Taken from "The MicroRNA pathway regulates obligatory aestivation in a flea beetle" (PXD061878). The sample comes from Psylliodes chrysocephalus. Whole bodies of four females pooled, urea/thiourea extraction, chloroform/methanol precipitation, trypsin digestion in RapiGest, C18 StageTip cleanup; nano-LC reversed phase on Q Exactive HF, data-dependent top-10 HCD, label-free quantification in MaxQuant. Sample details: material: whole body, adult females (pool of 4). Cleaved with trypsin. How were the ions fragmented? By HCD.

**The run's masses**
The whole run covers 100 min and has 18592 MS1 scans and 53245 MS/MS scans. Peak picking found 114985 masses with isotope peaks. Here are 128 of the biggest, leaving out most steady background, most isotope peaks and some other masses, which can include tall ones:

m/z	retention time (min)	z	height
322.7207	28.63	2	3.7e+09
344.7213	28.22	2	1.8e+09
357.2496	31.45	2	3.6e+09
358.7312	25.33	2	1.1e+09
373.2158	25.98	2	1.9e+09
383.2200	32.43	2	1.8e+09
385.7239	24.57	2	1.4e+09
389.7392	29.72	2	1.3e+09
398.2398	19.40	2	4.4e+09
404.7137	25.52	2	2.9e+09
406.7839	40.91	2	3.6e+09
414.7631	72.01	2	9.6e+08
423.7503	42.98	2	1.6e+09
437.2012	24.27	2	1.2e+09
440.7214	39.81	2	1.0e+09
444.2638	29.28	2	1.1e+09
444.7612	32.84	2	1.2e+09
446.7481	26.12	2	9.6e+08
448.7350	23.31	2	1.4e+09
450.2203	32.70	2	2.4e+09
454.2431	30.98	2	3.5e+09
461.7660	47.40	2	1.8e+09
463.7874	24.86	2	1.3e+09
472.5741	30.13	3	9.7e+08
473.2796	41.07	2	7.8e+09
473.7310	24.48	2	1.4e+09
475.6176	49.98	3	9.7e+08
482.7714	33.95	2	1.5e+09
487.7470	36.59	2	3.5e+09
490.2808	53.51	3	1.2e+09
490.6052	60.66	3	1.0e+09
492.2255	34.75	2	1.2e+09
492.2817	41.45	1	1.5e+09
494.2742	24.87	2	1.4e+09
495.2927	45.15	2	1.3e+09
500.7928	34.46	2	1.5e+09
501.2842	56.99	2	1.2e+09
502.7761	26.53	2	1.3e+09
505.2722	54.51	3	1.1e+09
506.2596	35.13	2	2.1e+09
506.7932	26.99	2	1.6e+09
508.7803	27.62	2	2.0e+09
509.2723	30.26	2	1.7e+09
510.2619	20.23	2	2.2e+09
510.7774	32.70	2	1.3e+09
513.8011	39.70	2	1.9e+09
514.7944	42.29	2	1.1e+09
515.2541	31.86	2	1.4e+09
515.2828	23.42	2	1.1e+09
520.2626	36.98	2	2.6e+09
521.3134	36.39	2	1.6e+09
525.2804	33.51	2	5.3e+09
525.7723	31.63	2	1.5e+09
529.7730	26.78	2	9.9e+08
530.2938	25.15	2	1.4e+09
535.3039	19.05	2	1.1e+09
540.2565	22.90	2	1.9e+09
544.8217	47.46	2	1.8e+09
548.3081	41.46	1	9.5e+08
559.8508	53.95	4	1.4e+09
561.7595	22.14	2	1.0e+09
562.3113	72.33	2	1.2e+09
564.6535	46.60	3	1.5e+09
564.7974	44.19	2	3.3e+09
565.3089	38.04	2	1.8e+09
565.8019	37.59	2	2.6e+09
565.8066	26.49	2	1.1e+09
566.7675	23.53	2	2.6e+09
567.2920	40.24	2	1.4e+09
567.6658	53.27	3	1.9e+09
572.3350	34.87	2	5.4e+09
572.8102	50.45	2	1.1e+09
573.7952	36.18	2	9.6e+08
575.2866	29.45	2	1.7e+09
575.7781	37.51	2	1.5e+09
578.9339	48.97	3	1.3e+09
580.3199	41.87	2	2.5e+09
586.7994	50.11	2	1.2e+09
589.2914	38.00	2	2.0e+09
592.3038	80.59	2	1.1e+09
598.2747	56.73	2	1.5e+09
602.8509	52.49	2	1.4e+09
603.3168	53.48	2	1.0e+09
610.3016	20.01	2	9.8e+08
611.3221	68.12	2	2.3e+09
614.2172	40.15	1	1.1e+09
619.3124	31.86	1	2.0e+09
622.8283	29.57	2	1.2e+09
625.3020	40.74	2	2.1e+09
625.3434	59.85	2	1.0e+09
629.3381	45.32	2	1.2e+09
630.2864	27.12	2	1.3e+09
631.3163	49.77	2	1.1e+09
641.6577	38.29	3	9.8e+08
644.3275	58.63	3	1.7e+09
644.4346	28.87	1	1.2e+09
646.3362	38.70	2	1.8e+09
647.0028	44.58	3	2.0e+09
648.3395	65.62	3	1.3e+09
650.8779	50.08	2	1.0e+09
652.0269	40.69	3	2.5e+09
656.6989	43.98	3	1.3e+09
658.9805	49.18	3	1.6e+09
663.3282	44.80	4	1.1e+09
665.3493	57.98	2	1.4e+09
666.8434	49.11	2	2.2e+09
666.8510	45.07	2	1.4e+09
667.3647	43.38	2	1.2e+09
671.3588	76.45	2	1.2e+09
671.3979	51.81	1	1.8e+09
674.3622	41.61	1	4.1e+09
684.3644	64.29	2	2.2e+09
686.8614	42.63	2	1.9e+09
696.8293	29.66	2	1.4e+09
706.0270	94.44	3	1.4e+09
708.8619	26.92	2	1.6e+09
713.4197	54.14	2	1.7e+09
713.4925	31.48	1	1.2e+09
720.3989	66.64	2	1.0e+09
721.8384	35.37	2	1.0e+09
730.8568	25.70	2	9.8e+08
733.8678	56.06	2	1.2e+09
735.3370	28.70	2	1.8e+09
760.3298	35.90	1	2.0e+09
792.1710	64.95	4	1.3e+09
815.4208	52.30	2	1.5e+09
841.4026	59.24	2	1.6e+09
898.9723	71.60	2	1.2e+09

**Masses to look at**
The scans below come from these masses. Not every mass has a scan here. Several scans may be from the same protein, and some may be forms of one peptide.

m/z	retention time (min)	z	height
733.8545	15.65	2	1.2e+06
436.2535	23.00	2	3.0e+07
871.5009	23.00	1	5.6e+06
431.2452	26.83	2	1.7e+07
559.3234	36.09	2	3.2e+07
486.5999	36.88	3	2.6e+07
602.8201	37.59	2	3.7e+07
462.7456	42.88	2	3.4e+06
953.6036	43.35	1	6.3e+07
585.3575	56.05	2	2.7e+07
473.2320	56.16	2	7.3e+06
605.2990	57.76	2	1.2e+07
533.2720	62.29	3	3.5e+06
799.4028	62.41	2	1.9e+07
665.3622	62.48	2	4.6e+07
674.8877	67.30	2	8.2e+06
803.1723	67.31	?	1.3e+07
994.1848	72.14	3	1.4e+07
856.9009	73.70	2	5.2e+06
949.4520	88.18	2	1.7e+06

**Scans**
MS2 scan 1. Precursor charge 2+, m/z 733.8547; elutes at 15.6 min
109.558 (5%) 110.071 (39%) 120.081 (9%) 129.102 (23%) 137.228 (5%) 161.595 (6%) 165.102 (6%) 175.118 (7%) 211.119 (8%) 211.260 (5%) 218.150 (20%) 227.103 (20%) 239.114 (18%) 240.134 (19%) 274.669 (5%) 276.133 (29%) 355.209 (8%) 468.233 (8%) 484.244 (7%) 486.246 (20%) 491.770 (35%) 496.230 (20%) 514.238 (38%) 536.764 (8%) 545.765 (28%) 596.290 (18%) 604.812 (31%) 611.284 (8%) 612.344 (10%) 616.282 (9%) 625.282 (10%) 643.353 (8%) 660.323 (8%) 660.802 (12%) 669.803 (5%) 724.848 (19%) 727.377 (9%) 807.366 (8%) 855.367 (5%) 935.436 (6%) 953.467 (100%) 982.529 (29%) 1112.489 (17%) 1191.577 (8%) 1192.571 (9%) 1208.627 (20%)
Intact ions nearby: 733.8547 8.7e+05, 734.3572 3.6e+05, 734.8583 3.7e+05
Assignments: none made
Shortlist: unassigned

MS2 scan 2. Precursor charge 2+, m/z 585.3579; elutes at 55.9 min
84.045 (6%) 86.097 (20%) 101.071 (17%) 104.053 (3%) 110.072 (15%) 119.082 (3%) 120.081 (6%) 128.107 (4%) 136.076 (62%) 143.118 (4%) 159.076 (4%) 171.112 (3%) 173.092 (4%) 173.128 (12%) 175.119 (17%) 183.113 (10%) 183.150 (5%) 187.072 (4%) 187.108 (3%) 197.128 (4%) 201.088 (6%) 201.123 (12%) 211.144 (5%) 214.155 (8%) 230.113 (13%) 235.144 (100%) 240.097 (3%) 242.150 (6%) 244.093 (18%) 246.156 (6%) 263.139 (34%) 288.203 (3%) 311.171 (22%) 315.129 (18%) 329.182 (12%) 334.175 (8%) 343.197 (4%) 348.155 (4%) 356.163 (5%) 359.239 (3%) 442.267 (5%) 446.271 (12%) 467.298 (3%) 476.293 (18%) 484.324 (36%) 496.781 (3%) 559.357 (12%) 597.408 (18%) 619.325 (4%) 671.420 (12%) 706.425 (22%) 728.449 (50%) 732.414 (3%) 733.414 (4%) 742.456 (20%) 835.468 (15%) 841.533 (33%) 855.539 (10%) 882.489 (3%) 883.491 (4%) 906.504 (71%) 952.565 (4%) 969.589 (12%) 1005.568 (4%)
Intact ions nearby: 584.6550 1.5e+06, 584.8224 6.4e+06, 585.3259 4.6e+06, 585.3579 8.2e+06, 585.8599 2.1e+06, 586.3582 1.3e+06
Assignments: 175.119 y1 +R, 484.324 y4 +PLV, 597.408 y5 +L, 728.449 y6 +M, 841.533 y7 +I, 969.589 y8 +Q, 201.123 b2 +VT, 329.182 b3 +Q, 442.267 b4 +I, 467.298 y4-NH3, 952.565 y8-NH3, 183.113 b2-H2O, 311.171 b3-H2O, 173.128 a2, 343.197 int. TQI, 84.045 Imm-Q-NH3, 86.097 Imm-L/I, 101.071 Imm-Q, 104.053 Imm-M
Shortlist: {"VTQIMLPLVR": "very strong, 99%"}
Apparently also in the isolation window: YVAEFLSLAR (2+), giving 246.156 y2, 263.139 b2, 334.175 b3, 359.239 y3, 446.271 y4, 559.357 y5, 706.425 y6, 835.468 y7, 906.504 y8, 1005.568 y9

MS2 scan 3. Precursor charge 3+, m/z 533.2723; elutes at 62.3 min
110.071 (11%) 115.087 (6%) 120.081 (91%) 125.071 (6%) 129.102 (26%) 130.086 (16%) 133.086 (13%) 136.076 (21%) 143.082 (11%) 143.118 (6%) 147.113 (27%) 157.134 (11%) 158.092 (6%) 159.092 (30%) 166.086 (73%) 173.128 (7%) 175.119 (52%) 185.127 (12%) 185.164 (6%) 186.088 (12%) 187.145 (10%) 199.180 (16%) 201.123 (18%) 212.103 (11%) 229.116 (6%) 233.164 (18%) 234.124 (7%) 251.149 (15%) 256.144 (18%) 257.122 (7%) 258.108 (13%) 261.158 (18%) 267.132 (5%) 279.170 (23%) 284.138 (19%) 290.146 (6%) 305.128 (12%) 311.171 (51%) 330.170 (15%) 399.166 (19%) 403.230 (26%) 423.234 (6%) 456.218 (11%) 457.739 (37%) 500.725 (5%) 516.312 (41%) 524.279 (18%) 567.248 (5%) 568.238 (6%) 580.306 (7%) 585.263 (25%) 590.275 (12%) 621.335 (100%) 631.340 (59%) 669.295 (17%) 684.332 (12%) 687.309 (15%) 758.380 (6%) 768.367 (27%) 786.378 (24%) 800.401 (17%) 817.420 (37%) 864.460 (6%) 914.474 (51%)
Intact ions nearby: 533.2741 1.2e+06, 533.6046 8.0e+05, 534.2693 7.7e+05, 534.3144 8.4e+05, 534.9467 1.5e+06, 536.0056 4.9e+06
Assignments: 175.119 y1 +R, 290.146 y2 +D, 403.230 y3 +L, 516.312 y4 +I, 631.340 y5 +D, 817.420 y6 +W, 914.474 y7 +P, 457.739 y7^2+, 143.082 b2 +AA, 456.218 b5 +GQQ, 585.263 b6 +E, 684.332 b7 +V, 158.092 y1-NH3, 800.401 y6-NH3, 125.071 b2-H2O, 567.248 b6-H2O, 568.238 b6-NH3, 115.087 a2, 257.122 int. AGQ, 399.166 int. PWD, 159.092 Imm-W
Shortlist: {"AAGQQEVPWDILDR": "very strong, 99%"}

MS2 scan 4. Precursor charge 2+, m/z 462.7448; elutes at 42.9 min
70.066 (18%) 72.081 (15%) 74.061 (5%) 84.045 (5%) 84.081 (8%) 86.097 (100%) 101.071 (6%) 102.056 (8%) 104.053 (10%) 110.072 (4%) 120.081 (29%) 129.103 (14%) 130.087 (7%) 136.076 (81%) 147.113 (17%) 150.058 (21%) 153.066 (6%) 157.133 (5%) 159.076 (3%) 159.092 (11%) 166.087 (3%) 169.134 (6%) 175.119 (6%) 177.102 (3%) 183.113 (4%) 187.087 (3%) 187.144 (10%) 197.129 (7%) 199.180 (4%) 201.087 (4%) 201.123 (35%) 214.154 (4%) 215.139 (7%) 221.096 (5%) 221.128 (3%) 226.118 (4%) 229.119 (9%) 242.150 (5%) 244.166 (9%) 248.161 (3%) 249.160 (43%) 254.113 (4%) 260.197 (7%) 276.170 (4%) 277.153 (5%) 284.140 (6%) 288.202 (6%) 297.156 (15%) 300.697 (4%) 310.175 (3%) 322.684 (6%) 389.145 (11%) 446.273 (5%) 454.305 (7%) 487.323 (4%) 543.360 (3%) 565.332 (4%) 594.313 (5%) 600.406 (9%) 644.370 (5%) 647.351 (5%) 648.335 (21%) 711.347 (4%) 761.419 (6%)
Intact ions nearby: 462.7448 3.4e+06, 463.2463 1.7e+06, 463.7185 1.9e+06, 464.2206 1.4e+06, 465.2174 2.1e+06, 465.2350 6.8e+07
Assignments: 147.113 y1 +K, 260.197 y2 +I, 446.273 y3 +W, 648.335 y5 +SD, 761.419 y6 +L, 277.153 b2 +YL, 129.103 y1-H2O, 130.087 y1-NH3, 249.160 a2, 183.113 int. LS-H2O, 201.123 int. LS, 389.145 int. SDW, 84.081 Imm-K-NH3, 86.097 Imm-L/I, 136.076 Imm-Y, 159.092 Imm-W
Shortlist: {"YLSDWIK": "moderate, 70%"}

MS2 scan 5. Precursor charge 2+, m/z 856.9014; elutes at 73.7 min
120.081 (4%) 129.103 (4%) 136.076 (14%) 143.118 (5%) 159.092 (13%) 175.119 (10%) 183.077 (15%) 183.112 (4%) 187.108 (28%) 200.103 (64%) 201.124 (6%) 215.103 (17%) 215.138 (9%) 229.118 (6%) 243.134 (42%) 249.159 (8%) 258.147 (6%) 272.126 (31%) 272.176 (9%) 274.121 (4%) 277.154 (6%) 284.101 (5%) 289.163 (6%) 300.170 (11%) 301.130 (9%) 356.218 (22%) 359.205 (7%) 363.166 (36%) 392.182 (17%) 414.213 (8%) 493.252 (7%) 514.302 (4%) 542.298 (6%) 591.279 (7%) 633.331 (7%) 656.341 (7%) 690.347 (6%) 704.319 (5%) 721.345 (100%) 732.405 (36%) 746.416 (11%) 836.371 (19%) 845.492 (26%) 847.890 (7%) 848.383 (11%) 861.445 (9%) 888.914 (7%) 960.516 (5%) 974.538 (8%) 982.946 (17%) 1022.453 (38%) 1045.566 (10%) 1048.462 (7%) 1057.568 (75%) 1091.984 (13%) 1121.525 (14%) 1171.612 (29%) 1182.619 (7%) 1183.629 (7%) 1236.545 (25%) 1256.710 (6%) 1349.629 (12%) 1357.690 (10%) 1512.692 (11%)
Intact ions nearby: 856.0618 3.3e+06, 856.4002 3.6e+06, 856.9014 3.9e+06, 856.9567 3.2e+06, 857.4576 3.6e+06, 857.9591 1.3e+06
Assignments: 175.119 y1 +R, 289.163 y2 +N, 493.252 y4 +GF, 721.345 y6 +PM, 836.371 y7 +D, 1022.453 y8 +W, 1121.525 y9 +V, 1236.545 y10 +D, 1349.629 y11 +L, 1512.692 y12 +Y, 200.103 b2 +AQ, 363.166 b3 +Y, 591.279 b5 +LD, 690.347 b6 +V, 704.319 y6-NH3, 183.077 b2-NH3, 847.890 parent-NH3^2+, 187.108 int. DV-CO, 201.124 int. LD-CO, 215.103 int. DV, 229.118 int. LD, 249.159 int. YL-CO, 277.154 int. YL, 392.182 int. YLD, 120.081 Imm-F, 136.076 Imm-Y, 159.092 Imm-W
Shortlist: {"AQYLDVWDPMGFNR selected as M+1": "very strong, 99%"}

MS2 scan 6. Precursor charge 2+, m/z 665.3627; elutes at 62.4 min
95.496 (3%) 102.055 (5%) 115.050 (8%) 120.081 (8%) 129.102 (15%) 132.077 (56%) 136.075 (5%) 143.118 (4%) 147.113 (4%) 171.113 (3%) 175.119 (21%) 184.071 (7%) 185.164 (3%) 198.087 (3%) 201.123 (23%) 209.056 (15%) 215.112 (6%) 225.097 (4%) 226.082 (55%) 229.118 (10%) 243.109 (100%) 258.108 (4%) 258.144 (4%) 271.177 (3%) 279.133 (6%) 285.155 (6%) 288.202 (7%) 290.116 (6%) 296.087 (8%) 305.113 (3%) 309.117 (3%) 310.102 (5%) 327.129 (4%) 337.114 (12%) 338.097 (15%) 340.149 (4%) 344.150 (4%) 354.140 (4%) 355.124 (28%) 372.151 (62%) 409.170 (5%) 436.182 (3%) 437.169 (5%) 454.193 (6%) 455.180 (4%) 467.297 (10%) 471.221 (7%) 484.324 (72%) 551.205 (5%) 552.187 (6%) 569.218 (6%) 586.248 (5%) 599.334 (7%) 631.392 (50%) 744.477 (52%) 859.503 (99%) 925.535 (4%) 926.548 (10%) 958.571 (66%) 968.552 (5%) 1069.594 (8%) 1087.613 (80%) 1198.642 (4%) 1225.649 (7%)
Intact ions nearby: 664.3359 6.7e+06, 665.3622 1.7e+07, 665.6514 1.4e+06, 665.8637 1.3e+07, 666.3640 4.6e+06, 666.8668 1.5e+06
Assignments: 175.119 y1 +R, 288.202 y2 +L, 484.324 y4 +PV, 631.392 y5 +F, 744.477 y6 +L, 859.503 y7 +D, 958.571 y8 +V, 1087.613 y9 +E, 243.109 b2 +NQ, 372.151 b3 +E, 471.221 b4 +V, 586.248 b5 +D, 271.177 y2-NH3, 467.297 y4-NH3, 1069.594 y9-H2O, 1198.642 y10-NH3, 599.334 y10-H2O^2+, 225.097 b2-H2O, 226.082 b2-NH3, 354.140 b3-H2O, 355.124 b3-NH3, 454.193 b4-NH3, 569.218 b5-NH3, 215.112 a2, 201.123 int. EV-CO, 229.118 int. EV, 258.108 int. QE, 102.055 Imm-E, 120.081 Imm-F
Shortlist: {"NQEVDLFPVLR": "very strong, 99%"}

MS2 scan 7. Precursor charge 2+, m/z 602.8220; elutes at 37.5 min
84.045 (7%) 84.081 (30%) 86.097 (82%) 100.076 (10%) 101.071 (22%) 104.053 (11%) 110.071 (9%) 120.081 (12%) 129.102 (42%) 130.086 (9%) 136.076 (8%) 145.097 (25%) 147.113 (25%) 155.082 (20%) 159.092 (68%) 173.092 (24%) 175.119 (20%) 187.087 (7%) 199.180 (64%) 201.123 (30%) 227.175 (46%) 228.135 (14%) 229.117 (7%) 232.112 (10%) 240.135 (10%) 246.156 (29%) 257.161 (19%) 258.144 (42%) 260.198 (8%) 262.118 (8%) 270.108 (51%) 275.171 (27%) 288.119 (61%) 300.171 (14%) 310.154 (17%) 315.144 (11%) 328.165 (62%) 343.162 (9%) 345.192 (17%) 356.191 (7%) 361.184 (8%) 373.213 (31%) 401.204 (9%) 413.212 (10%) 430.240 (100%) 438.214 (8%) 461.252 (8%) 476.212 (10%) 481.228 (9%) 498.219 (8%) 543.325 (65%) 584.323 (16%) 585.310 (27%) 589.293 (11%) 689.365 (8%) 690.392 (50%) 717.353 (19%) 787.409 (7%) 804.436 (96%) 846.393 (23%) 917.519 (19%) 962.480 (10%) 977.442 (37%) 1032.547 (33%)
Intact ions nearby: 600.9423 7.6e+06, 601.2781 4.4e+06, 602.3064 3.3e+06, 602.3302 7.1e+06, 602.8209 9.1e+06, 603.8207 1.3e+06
Assignments: 175.119 y1 +R, 430.240 y4 +GPT, 543.325 y5 +I, 690.392 y6 +F, 804.436 y7 +N, 917.519 y8 +I, 1032.547 y9 +D, 173.092 b2 +AT, 288.119 b3 +D, 401.204 b4 +I, 356.191 y3-NH3, 413.212 y4-NH3, 787.409 y7-NH3, 155.082 b2-H2O, 270.108 b3-H2O, 498.219 b5-NH3, 145.097 a2, 201.123 int. DI-CO, 228.135 int. IN, 229.117 int. DI, 262.118 int. NF, 343.162 int. DIN, 86.097 Imm-L/I, 120.081 Imm-F
Shortlist: {"ATDINFIGPTR": "very strong, 99%"}
Apparently also in the isolation window: LLMEQIDDAR (2+), giving 227.175 b2, 246.156 y2, 361.184 y3, 476.212 y4, 589.293 y5, 717.353 y6, 846.393 y7, 977.442 y8

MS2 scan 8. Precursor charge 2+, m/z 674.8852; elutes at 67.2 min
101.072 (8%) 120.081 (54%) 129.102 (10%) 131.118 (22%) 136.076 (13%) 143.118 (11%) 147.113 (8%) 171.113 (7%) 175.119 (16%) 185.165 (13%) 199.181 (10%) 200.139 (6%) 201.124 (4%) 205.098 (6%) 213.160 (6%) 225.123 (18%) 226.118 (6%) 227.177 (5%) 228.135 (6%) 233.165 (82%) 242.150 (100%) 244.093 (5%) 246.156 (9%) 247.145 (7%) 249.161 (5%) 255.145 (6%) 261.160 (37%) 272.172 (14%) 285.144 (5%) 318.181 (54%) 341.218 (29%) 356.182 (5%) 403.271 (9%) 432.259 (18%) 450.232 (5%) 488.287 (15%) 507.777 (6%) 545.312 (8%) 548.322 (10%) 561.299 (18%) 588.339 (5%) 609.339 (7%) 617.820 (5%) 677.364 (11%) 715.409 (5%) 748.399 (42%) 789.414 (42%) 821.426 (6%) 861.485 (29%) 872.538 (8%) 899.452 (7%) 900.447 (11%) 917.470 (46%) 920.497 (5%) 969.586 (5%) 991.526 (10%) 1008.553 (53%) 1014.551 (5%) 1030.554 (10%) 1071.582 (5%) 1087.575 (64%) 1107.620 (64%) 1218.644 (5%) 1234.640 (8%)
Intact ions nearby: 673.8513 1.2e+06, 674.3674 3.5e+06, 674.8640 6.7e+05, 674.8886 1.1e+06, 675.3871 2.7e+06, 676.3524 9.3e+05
Assignments: 175.119 y1 +R, 272.172 y2 +P, 548.322 y4 +YL, 677.364 y5 +E, 748.399 y6 +A, 861.485 y7 +I, 1008.553 y8 +F, 1107.620 y9 +V, 242.150 b2 +IQ, 341.218 b3 +V, 488.287 b4 +F, 255.145 y2-NH3, 991.526 y8-NH3, 545.312 y9-H2O^2+, 1218.644 y10-NH3, 609.339 y10-H2O^2+, 225.123 b2-NH3, 200.139 int. QV-CO, 228.135 int. QV, 247.145 int. VF, 101.072 Imm-Q, 120.081 Imm-F, 136.076 Imm-Y
Shortlist: {"IQVFIAEYLPR": "very strong, 99%"}
Apparently also in the isolation window: IFGLQDLESVAR (2+), giving 246.156 y2, 261.160 b2, 318.181 b3, 432.259 y4, 561.299 y5, 789.414 y7, 917.470 y8, 1030.554 y9, 1087.575 y10, 1234.640 y11

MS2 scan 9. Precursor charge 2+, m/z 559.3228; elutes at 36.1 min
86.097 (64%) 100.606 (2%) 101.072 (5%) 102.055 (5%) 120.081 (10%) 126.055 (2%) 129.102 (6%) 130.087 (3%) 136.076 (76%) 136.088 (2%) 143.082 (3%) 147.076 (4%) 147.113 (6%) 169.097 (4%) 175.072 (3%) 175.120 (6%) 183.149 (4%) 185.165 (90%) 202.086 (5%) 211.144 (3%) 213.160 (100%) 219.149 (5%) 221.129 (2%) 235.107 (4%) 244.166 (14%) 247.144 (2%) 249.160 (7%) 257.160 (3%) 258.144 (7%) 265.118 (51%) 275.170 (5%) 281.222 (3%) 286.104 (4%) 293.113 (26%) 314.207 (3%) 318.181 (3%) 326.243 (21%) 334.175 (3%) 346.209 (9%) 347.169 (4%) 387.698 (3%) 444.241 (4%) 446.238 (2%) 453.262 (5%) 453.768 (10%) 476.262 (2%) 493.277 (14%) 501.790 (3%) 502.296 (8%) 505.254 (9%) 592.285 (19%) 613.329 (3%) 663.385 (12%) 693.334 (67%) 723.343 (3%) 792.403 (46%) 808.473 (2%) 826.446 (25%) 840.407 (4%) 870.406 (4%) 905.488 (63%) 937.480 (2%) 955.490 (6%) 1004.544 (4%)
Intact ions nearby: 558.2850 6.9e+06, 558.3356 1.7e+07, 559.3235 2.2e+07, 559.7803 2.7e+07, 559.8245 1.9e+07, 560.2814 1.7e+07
Assignments: 175.120 y1 +R, 505.254 y4 +GLC[Carbamidomethyl], 592.285 y5 +S, 693.334 y6 +T, 347.169 y6^2+, 792.403 y7 +V, 905.488 y8 +I, 213.160 b2 +IV, 326.243 b3 +I, 387.698 y7-H2O^2+, 444.241 y8-H2O^2+, 185.165 a2, 258.144 int. SGL, 314.207 int. IVT, 86.097 Imm-L/I
Shortlist: {"IVIVTSGLC[Carbamidomethyl]R": "very strong, 99%"}

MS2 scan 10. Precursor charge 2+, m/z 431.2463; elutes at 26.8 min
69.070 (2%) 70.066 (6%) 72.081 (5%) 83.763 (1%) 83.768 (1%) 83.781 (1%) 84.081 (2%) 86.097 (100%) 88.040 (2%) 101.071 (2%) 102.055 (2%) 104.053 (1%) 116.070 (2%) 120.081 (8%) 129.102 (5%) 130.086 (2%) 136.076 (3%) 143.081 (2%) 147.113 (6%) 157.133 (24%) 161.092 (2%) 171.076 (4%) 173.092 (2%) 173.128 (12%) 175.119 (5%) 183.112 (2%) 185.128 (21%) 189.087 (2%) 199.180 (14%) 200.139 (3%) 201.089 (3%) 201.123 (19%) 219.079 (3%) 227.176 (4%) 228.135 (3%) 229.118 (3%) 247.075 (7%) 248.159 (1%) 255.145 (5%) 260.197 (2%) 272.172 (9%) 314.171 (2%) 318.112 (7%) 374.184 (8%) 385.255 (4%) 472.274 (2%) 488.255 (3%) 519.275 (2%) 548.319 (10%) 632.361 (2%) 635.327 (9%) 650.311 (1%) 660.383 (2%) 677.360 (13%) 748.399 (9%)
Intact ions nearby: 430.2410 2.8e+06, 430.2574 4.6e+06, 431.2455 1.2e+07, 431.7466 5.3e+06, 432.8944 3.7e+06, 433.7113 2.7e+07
Against scan 8, this peptide measures about 487.28 Da lighter. Shared peaks include scan 8's y1, y2, y4, y5 and y6.
Assignments: 175.119 y1 +R, 272.172 y2 +P, 385.255 y3 +L, 548.319 y4 +Y, 677.360 y5 +E, 748.399 y6 +A, 185.128 b2 +IA, 314.171 b3 +E, 255.145 y2-NH3, 157.133 a2, 70.066 Imm-P, 86.097 Imm-L/I, 102.055 Imm-E, 136.076 Imm-Y
Shortlist: {"IAEYLPR": "very strong, 99%"}

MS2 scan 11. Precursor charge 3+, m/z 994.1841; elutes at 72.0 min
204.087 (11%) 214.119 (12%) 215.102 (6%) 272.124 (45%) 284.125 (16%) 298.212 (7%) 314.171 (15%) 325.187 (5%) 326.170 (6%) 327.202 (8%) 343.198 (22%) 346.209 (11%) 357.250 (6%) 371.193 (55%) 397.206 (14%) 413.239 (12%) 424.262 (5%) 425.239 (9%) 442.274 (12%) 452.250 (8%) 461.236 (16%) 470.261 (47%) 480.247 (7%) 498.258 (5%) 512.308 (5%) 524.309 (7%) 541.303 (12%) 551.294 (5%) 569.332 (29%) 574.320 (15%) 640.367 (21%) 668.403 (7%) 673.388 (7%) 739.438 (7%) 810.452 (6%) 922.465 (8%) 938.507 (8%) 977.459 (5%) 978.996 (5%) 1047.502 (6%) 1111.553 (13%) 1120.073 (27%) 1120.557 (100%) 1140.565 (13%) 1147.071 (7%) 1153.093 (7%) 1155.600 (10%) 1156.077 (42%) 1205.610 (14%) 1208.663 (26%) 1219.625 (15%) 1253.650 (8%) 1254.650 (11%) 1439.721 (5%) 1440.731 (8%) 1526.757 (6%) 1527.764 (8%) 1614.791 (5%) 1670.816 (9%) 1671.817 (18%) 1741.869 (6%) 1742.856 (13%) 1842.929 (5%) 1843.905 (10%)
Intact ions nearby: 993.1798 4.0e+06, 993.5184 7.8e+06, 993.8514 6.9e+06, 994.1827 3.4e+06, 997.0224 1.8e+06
Assignments: 346.209 y3 +QAK, 461.236 y4 +D, 574.320 y5 +I, 673.388 y6 +V, 810.452 y7 +H, 938.507 y8 +Q, 1140.565 y10 +SD, 1253.650 y11 +L, 1439.721 y12 +W, 1526.757 y13 +S, 1670.816 y15 +GS, 1741.869 y16 +A, 1254.650 y24^2+, 272.124 b3 +GVD, 371.193 b4 +V, 470.261 b5 +V, 569.332 b6 +V, 668.403 b7 +V, 739.438 b8 +A, 1153.093 b23^2+, 1111.553 y21-NH3^2+, 1147.071 y22-NH3^2+, 452.250 b5-H2O, 343.198 a4, 215.102 int. VD, 284.125 int. PGE, 298.212 int. VVV, 314.171 int. VDV, 325.187 int. VAPG, 397.206 int. PGEL, 413.239 int. VDVV, 498.258 int. PGELT, 1440.731 y12 iso1, 1527.764 y13 iso1, 1671.817 y15 iso1
Shortlist: {"GVDVVVVAPGELTAGSSWLSDQHVIDQAK selected as M+3": "very strong, 99%"}

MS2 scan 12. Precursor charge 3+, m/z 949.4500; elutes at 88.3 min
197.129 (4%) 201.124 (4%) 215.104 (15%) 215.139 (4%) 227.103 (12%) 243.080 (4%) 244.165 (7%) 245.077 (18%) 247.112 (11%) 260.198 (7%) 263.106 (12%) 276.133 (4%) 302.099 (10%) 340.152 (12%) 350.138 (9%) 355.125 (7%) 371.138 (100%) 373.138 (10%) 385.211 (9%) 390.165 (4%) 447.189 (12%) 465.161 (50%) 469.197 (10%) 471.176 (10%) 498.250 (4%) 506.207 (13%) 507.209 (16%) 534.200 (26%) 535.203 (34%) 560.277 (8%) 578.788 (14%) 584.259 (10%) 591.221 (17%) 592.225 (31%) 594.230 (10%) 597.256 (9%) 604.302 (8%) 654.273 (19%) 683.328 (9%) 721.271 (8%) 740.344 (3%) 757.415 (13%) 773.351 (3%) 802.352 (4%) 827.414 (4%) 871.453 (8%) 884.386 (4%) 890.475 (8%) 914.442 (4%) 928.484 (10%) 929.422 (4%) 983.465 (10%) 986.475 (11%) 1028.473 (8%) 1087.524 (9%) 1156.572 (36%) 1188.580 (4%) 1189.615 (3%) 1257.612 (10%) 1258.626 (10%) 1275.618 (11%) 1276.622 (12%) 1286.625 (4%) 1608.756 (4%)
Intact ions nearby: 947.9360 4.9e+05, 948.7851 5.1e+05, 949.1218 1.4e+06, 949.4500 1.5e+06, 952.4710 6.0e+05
Assignments: 260.198 y2 +LK, 757.415 y7, 871.453 y8 +N, 986.475 y9 +D, 1087.524 y10 +T, 1188.580 y11 +T, 1275.618 y12 +S, 1608.756 y15 +GFQ[Deamidated], 1257.612 y12-H2O, 340.152 b3-NH3, 469.197 b4-NH3, 597.256 b5-NH3, 654.273 b6-NH3, 1258.626 y12-H2O iso1, 1276.622 y12 iso1
Shortlist: {"QLDEQGFTVFAGFQ[Deamidated]STTDNPAAEELK selected as M+2": "very weak, 35%", "Q[Deamidated]LDEQGFTVFAGFQSTTDNPAAEELK selected as M+2": "very weak, 25%", "QLDEQGFTVFAGFQSTTDNPAAEELK selected as M+3": "very weak, 25%"}

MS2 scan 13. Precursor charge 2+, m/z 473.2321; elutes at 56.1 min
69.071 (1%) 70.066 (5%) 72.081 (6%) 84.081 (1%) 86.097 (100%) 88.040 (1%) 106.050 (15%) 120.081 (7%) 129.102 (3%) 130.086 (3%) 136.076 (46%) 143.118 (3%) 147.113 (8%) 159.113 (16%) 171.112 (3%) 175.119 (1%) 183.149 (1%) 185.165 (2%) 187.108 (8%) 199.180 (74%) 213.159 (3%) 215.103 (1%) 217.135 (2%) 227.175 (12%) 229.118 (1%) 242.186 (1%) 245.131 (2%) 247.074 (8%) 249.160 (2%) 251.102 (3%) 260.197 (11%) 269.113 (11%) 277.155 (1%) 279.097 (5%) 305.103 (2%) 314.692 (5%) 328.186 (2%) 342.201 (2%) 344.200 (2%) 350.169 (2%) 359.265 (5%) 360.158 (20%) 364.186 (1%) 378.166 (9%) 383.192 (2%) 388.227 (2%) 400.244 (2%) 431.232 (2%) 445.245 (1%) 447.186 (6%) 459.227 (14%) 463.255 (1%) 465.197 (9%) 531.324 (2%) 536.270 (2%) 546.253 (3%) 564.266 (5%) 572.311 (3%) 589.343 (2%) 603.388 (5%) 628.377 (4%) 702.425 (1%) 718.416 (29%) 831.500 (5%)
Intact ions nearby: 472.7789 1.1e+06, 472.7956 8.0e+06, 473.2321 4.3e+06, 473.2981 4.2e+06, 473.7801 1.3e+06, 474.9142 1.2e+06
Assignments: 106.050 y1 +S, 269.113 y2 +Y, 187.108 b2 +SV, 350.169 b3 +Y, 465.197 b4 +D, 564.266 b5 +V, 88.040 y1-H2O, 251.102 y2-H2O, 364.186 y3-H2O, 463.255 y4-H2O, 447.186 b4-H2O, 546.253 b5-H2O, 159.113 a2, 536.270 a5, 185.165 int. VI-CO, 213.159 int. VI, 215.103 int. DV, 249.160 int. IY-CO, 277.155 int. IY, 279.097 int. YD, 328.186 int. DVI, 378.166 int. VYD, 72.081 Imm-V, 86.097 Imm-L/I, 136.076 Imm-Y
Shortlist: {"SVYDVIYS": "very strong, 99%"}

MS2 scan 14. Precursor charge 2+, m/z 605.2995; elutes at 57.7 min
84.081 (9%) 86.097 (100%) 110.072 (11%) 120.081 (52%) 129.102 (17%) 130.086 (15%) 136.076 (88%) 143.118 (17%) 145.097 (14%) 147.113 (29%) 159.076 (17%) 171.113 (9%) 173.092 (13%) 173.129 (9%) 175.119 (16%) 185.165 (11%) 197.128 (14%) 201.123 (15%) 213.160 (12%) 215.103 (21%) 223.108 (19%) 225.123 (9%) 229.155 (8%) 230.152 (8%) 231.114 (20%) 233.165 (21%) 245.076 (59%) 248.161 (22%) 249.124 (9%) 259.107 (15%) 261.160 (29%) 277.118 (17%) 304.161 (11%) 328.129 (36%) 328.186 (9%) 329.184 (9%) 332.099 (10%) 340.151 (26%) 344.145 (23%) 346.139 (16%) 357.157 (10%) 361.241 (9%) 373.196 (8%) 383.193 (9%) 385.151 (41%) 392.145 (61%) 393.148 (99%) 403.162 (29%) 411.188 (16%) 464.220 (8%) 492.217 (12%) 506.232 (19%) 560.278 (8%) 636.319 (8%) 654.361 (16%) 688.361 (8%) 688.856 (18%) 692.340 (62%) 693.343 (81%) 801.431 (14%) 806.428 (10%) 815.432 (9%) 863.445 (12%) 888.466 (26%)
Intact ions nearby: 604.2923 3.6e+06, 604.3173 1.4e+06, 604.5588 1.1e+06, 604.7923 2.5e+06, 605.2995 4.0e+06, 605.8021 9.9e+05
Assignments: 147.113 y1 +K, 654.361 y6, 801.431 y7 +F, 888.466 y8 +S, 159.076 b2 +TG, 129.102 y1-H2O, 130.086 y1-NH3, 229.155 y2-NH3, 84.081 Imm-K-NH3, 120.081 Imm-F, 136.076 Imm-Y
Shortlist: {"TGYSFGFGFVK": "very strong, 99%"}

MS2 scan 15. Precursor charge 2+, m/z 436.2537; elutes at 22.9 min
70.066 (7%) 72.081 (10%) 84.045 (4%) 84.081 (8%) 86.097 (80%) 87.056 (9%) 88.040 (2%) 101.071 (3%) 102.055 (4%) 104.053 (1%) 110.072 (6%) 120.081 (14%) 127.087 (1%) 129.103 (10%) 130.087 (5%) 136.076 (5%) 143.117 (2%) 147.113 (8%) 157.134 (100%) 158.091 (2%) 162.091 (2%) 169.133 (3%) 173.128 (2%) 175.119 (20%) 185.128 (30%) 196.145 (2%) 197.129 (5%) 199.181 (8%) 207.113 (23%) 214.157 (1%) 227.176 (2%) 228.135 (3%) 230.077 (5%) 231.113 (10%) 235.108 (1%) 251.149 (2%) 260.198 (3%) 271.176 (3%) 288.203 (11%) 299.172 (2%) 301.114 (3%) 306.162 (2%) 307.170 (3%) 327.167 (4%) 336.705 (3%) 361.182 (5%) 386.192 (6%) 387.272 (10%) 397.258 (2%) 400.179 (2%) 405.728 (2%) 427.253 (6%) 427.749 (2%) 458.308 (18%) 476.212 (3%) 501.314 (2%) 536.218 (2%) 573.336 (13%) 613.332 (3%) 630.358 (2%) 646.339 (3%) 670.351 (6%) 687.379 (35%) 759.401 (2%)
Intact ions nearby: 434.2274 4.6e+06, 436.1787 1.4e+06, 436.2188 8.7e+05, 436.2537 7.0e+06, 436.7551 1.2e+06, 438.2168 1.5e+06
Assignments: 175.119 y1 +R, 288.203 y2 +I, 387.272 y3 +V, 458.308 y4 +A, 573.336 y5 +D, 687.379 y6 +N, 185.128 b2 +AL, 299.172 b3 +N, 158.091 y1-NH3, 670.351 y6-NH3, 157.134 a2, 271.176 a3, 427.253 parent-H2O^2+, 228.135 int. LN, 230.077 int. ND, 301.114 int. NDA, 72.081 Imm-V, 86.097 Imm-L/I, 87.056 Imm-N, 88.040 Imm-D
Shortlist: {"ALNDAVIR": "very strong, 99%"}

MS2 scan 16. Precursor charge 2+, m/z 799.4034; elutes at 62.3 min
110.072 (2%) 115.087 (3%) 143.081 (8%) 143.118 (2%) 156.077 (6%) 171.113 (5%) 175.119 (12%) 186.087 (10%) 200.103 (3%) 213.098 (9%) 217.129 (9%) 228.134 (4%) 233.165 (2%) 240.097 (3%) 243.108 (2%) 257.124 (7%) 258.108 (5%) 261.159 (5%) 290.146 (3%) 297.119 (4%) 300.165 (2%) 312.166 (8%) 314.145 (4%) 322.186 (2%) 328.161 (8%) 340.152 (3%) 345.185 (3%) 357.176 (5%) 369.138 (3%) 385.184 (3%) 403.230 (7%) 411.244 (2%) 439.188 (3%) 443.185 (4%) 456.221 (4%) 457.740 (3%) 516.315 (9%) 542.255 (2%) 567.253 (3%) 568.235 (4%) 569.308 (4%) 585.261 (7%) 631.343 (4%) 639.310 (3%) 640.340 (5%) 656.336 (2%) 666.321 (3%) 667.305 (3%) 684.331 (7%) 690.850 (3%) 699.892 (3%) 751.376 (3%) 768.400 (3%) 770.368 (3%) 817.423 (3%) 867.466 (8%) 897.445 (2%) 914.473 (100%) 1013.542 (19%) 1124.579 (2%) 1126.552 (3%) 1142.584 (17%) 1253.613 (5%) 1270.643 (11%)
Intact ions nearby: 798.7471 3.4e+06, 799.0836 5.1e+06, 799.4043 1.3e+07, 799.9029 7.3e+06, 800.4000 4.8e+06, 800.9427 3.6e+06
The same neutral mass as scan 3, at another charge and at about the same time. Recurring here: that scan's y1, y2, y3, y4, y5, y6, y7 and y7^2+.
Assignments: 175.119 y1 +R, 290.146 y2 +D, 403.230 y3 +L, 516.315 y4 +I, 631.343 y5 +D, 817.423 y6 +W, 914.473 y7 +P, 457.740 y7^2+, 1013.542 y8 +V, 1142.584 y9 +E, 1270.643 y10 +Q, 143.081 b2 +AA, 200.103 b3 +G, 328.161 b4 +Q, 456.221 b5 +Q, 585.261 b6 +E, 684.331 b7 +V, 897.445 y7-NH3, 1124.579 y9-H2O, 1253.613 y10-NH3, 690.850 y11-H2O^2+, 567.253 b6-H2O, 568.235 b6-NH3, 666.321 b7-H2O, 667.305 b7-NH3, 115.087 a2, 300.165 a4, 656.336 a7, 186.087 int. GQ, 240.097 int. QE-H2O, 257.124 int. QQ, 258.108 int. QE, 314.145 int. GQQ, 357.176 int. QEV, 385.184 int. AGQQ, 443.185 int. GQQE
Shortlist: {"AAGQQEVPWDILDR": "very strong, 99%"}

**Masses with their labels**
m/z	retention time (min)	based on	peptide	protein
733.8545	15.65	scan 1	unknown	-
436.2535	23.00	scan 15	ALNDAVIR	D-beta-hydroxybutyrate dehydrogenase, mitochondrial (A0A9P0GFN1)
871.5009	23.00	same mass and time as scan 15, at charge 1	ALNDAVIR	D-beta-hydroxybutyrate dehydrogenase, mitochondrial (A0A9P0GFN1)
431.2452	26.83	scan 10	IAEYLPR	D-beta-hydroxybutyrate dehydrogenase, mitochondrial (A0A9P0GFN1)
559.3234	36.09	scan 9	IVIVTSGLC[Carbamidomethyl]R	D-beta-hydroxybutyrate dehydrogenase, mitochondrial (A0A9P0GFN1)
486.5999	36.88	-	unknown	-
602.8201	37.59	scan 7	ATDINFIGPTR	D-beta-hydroxybutyrate dehydrogenase, mitochondrial (A0A9P0GFN1)
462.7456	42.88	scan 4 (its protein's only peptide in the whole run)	YLSDWIK (uncertain)	Letm1 RBD domain-containing protein (A0A9P0D2L5), if the peptide is right (rests on one peptide)
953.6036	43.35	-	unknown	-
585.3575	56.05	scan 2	VTQIMLPLVR	D-beta-hydroxybutyrate dehydrogenase, mitochondrial (A0A9P0GFN1)
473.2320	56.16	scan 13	SVYDVIYS	D-beta-hydroxybutyrate dehydrogenase, mitochondrial (A0A9P0GFN1)
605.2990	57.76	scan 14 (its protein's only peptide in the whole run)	TGYSFGFGFVK	Uncharacterized protein (A0A9P0CKP9) (rests on one peptide)
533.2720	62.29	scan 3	AAGQQEVPWDILDR	D-beta-hydroxybutyrate dehydrogenase, mitochondrial (A0A9P0GFN1)
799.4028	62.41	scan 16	AAGQQEVPWDILDR	D-beta-hydroxybutyrate dehydrogenase, mitochondrial (A0A9P0GFN1)
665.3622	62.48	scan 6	NQEVDLFPVLR	D-beta-hydroxybutyrate dehydrogenase, mitochondrial (A0A9P0GFN1)
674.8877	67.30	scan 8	IQVFIAEYLPR	D-beta-hydroxybutyrate dehydrogenase, mitochondrial (A0A9P0GFN1)
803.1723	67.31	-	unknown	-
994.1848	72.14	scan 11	GVDVVVVAPGELTAGSSWLSDQHVIDQAK selected as M+3	D-beta-hydroxybutyrate dehydrogenase, mitochondrial (A0A9P0GFN1)
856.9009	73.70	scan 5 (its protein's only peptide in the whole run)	AQYLDVWDPMGFNR selected as M+1	Uncharacterized protein (A0A9P0CKP9) (rests on one peptide)
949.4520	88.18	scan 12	QLDEQGFTVFAGFQ[Deamidated]STTDNPAAEELK selected as M+2 (uncertain)	D-beta-hydroxybutyrate dehydrogenase, mitochondrial (A0A9P0GFN1)

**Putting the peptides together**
- Scans 2, 3, 6, 7, 8, 9, 10, 11, 12, 13, 15 and 16: 11 peptides of D-beta-hydroxybutyrate dehydrogenase, mitochondrial (PSYICH_LOCUS14225, A0A9P0GFN1). These scans cover residues 44-57, 132-157, 221-241, 247-256, 287-315, 347-365 and 381-399 of its 399 residues.
- Scans 5 and 14: 2 peptides of Uncharacterized protein (PSYICH_LOCUS4754, A0A9P0CKP9). These scans cover residues 86-96 and 221-234 of its 470 residues.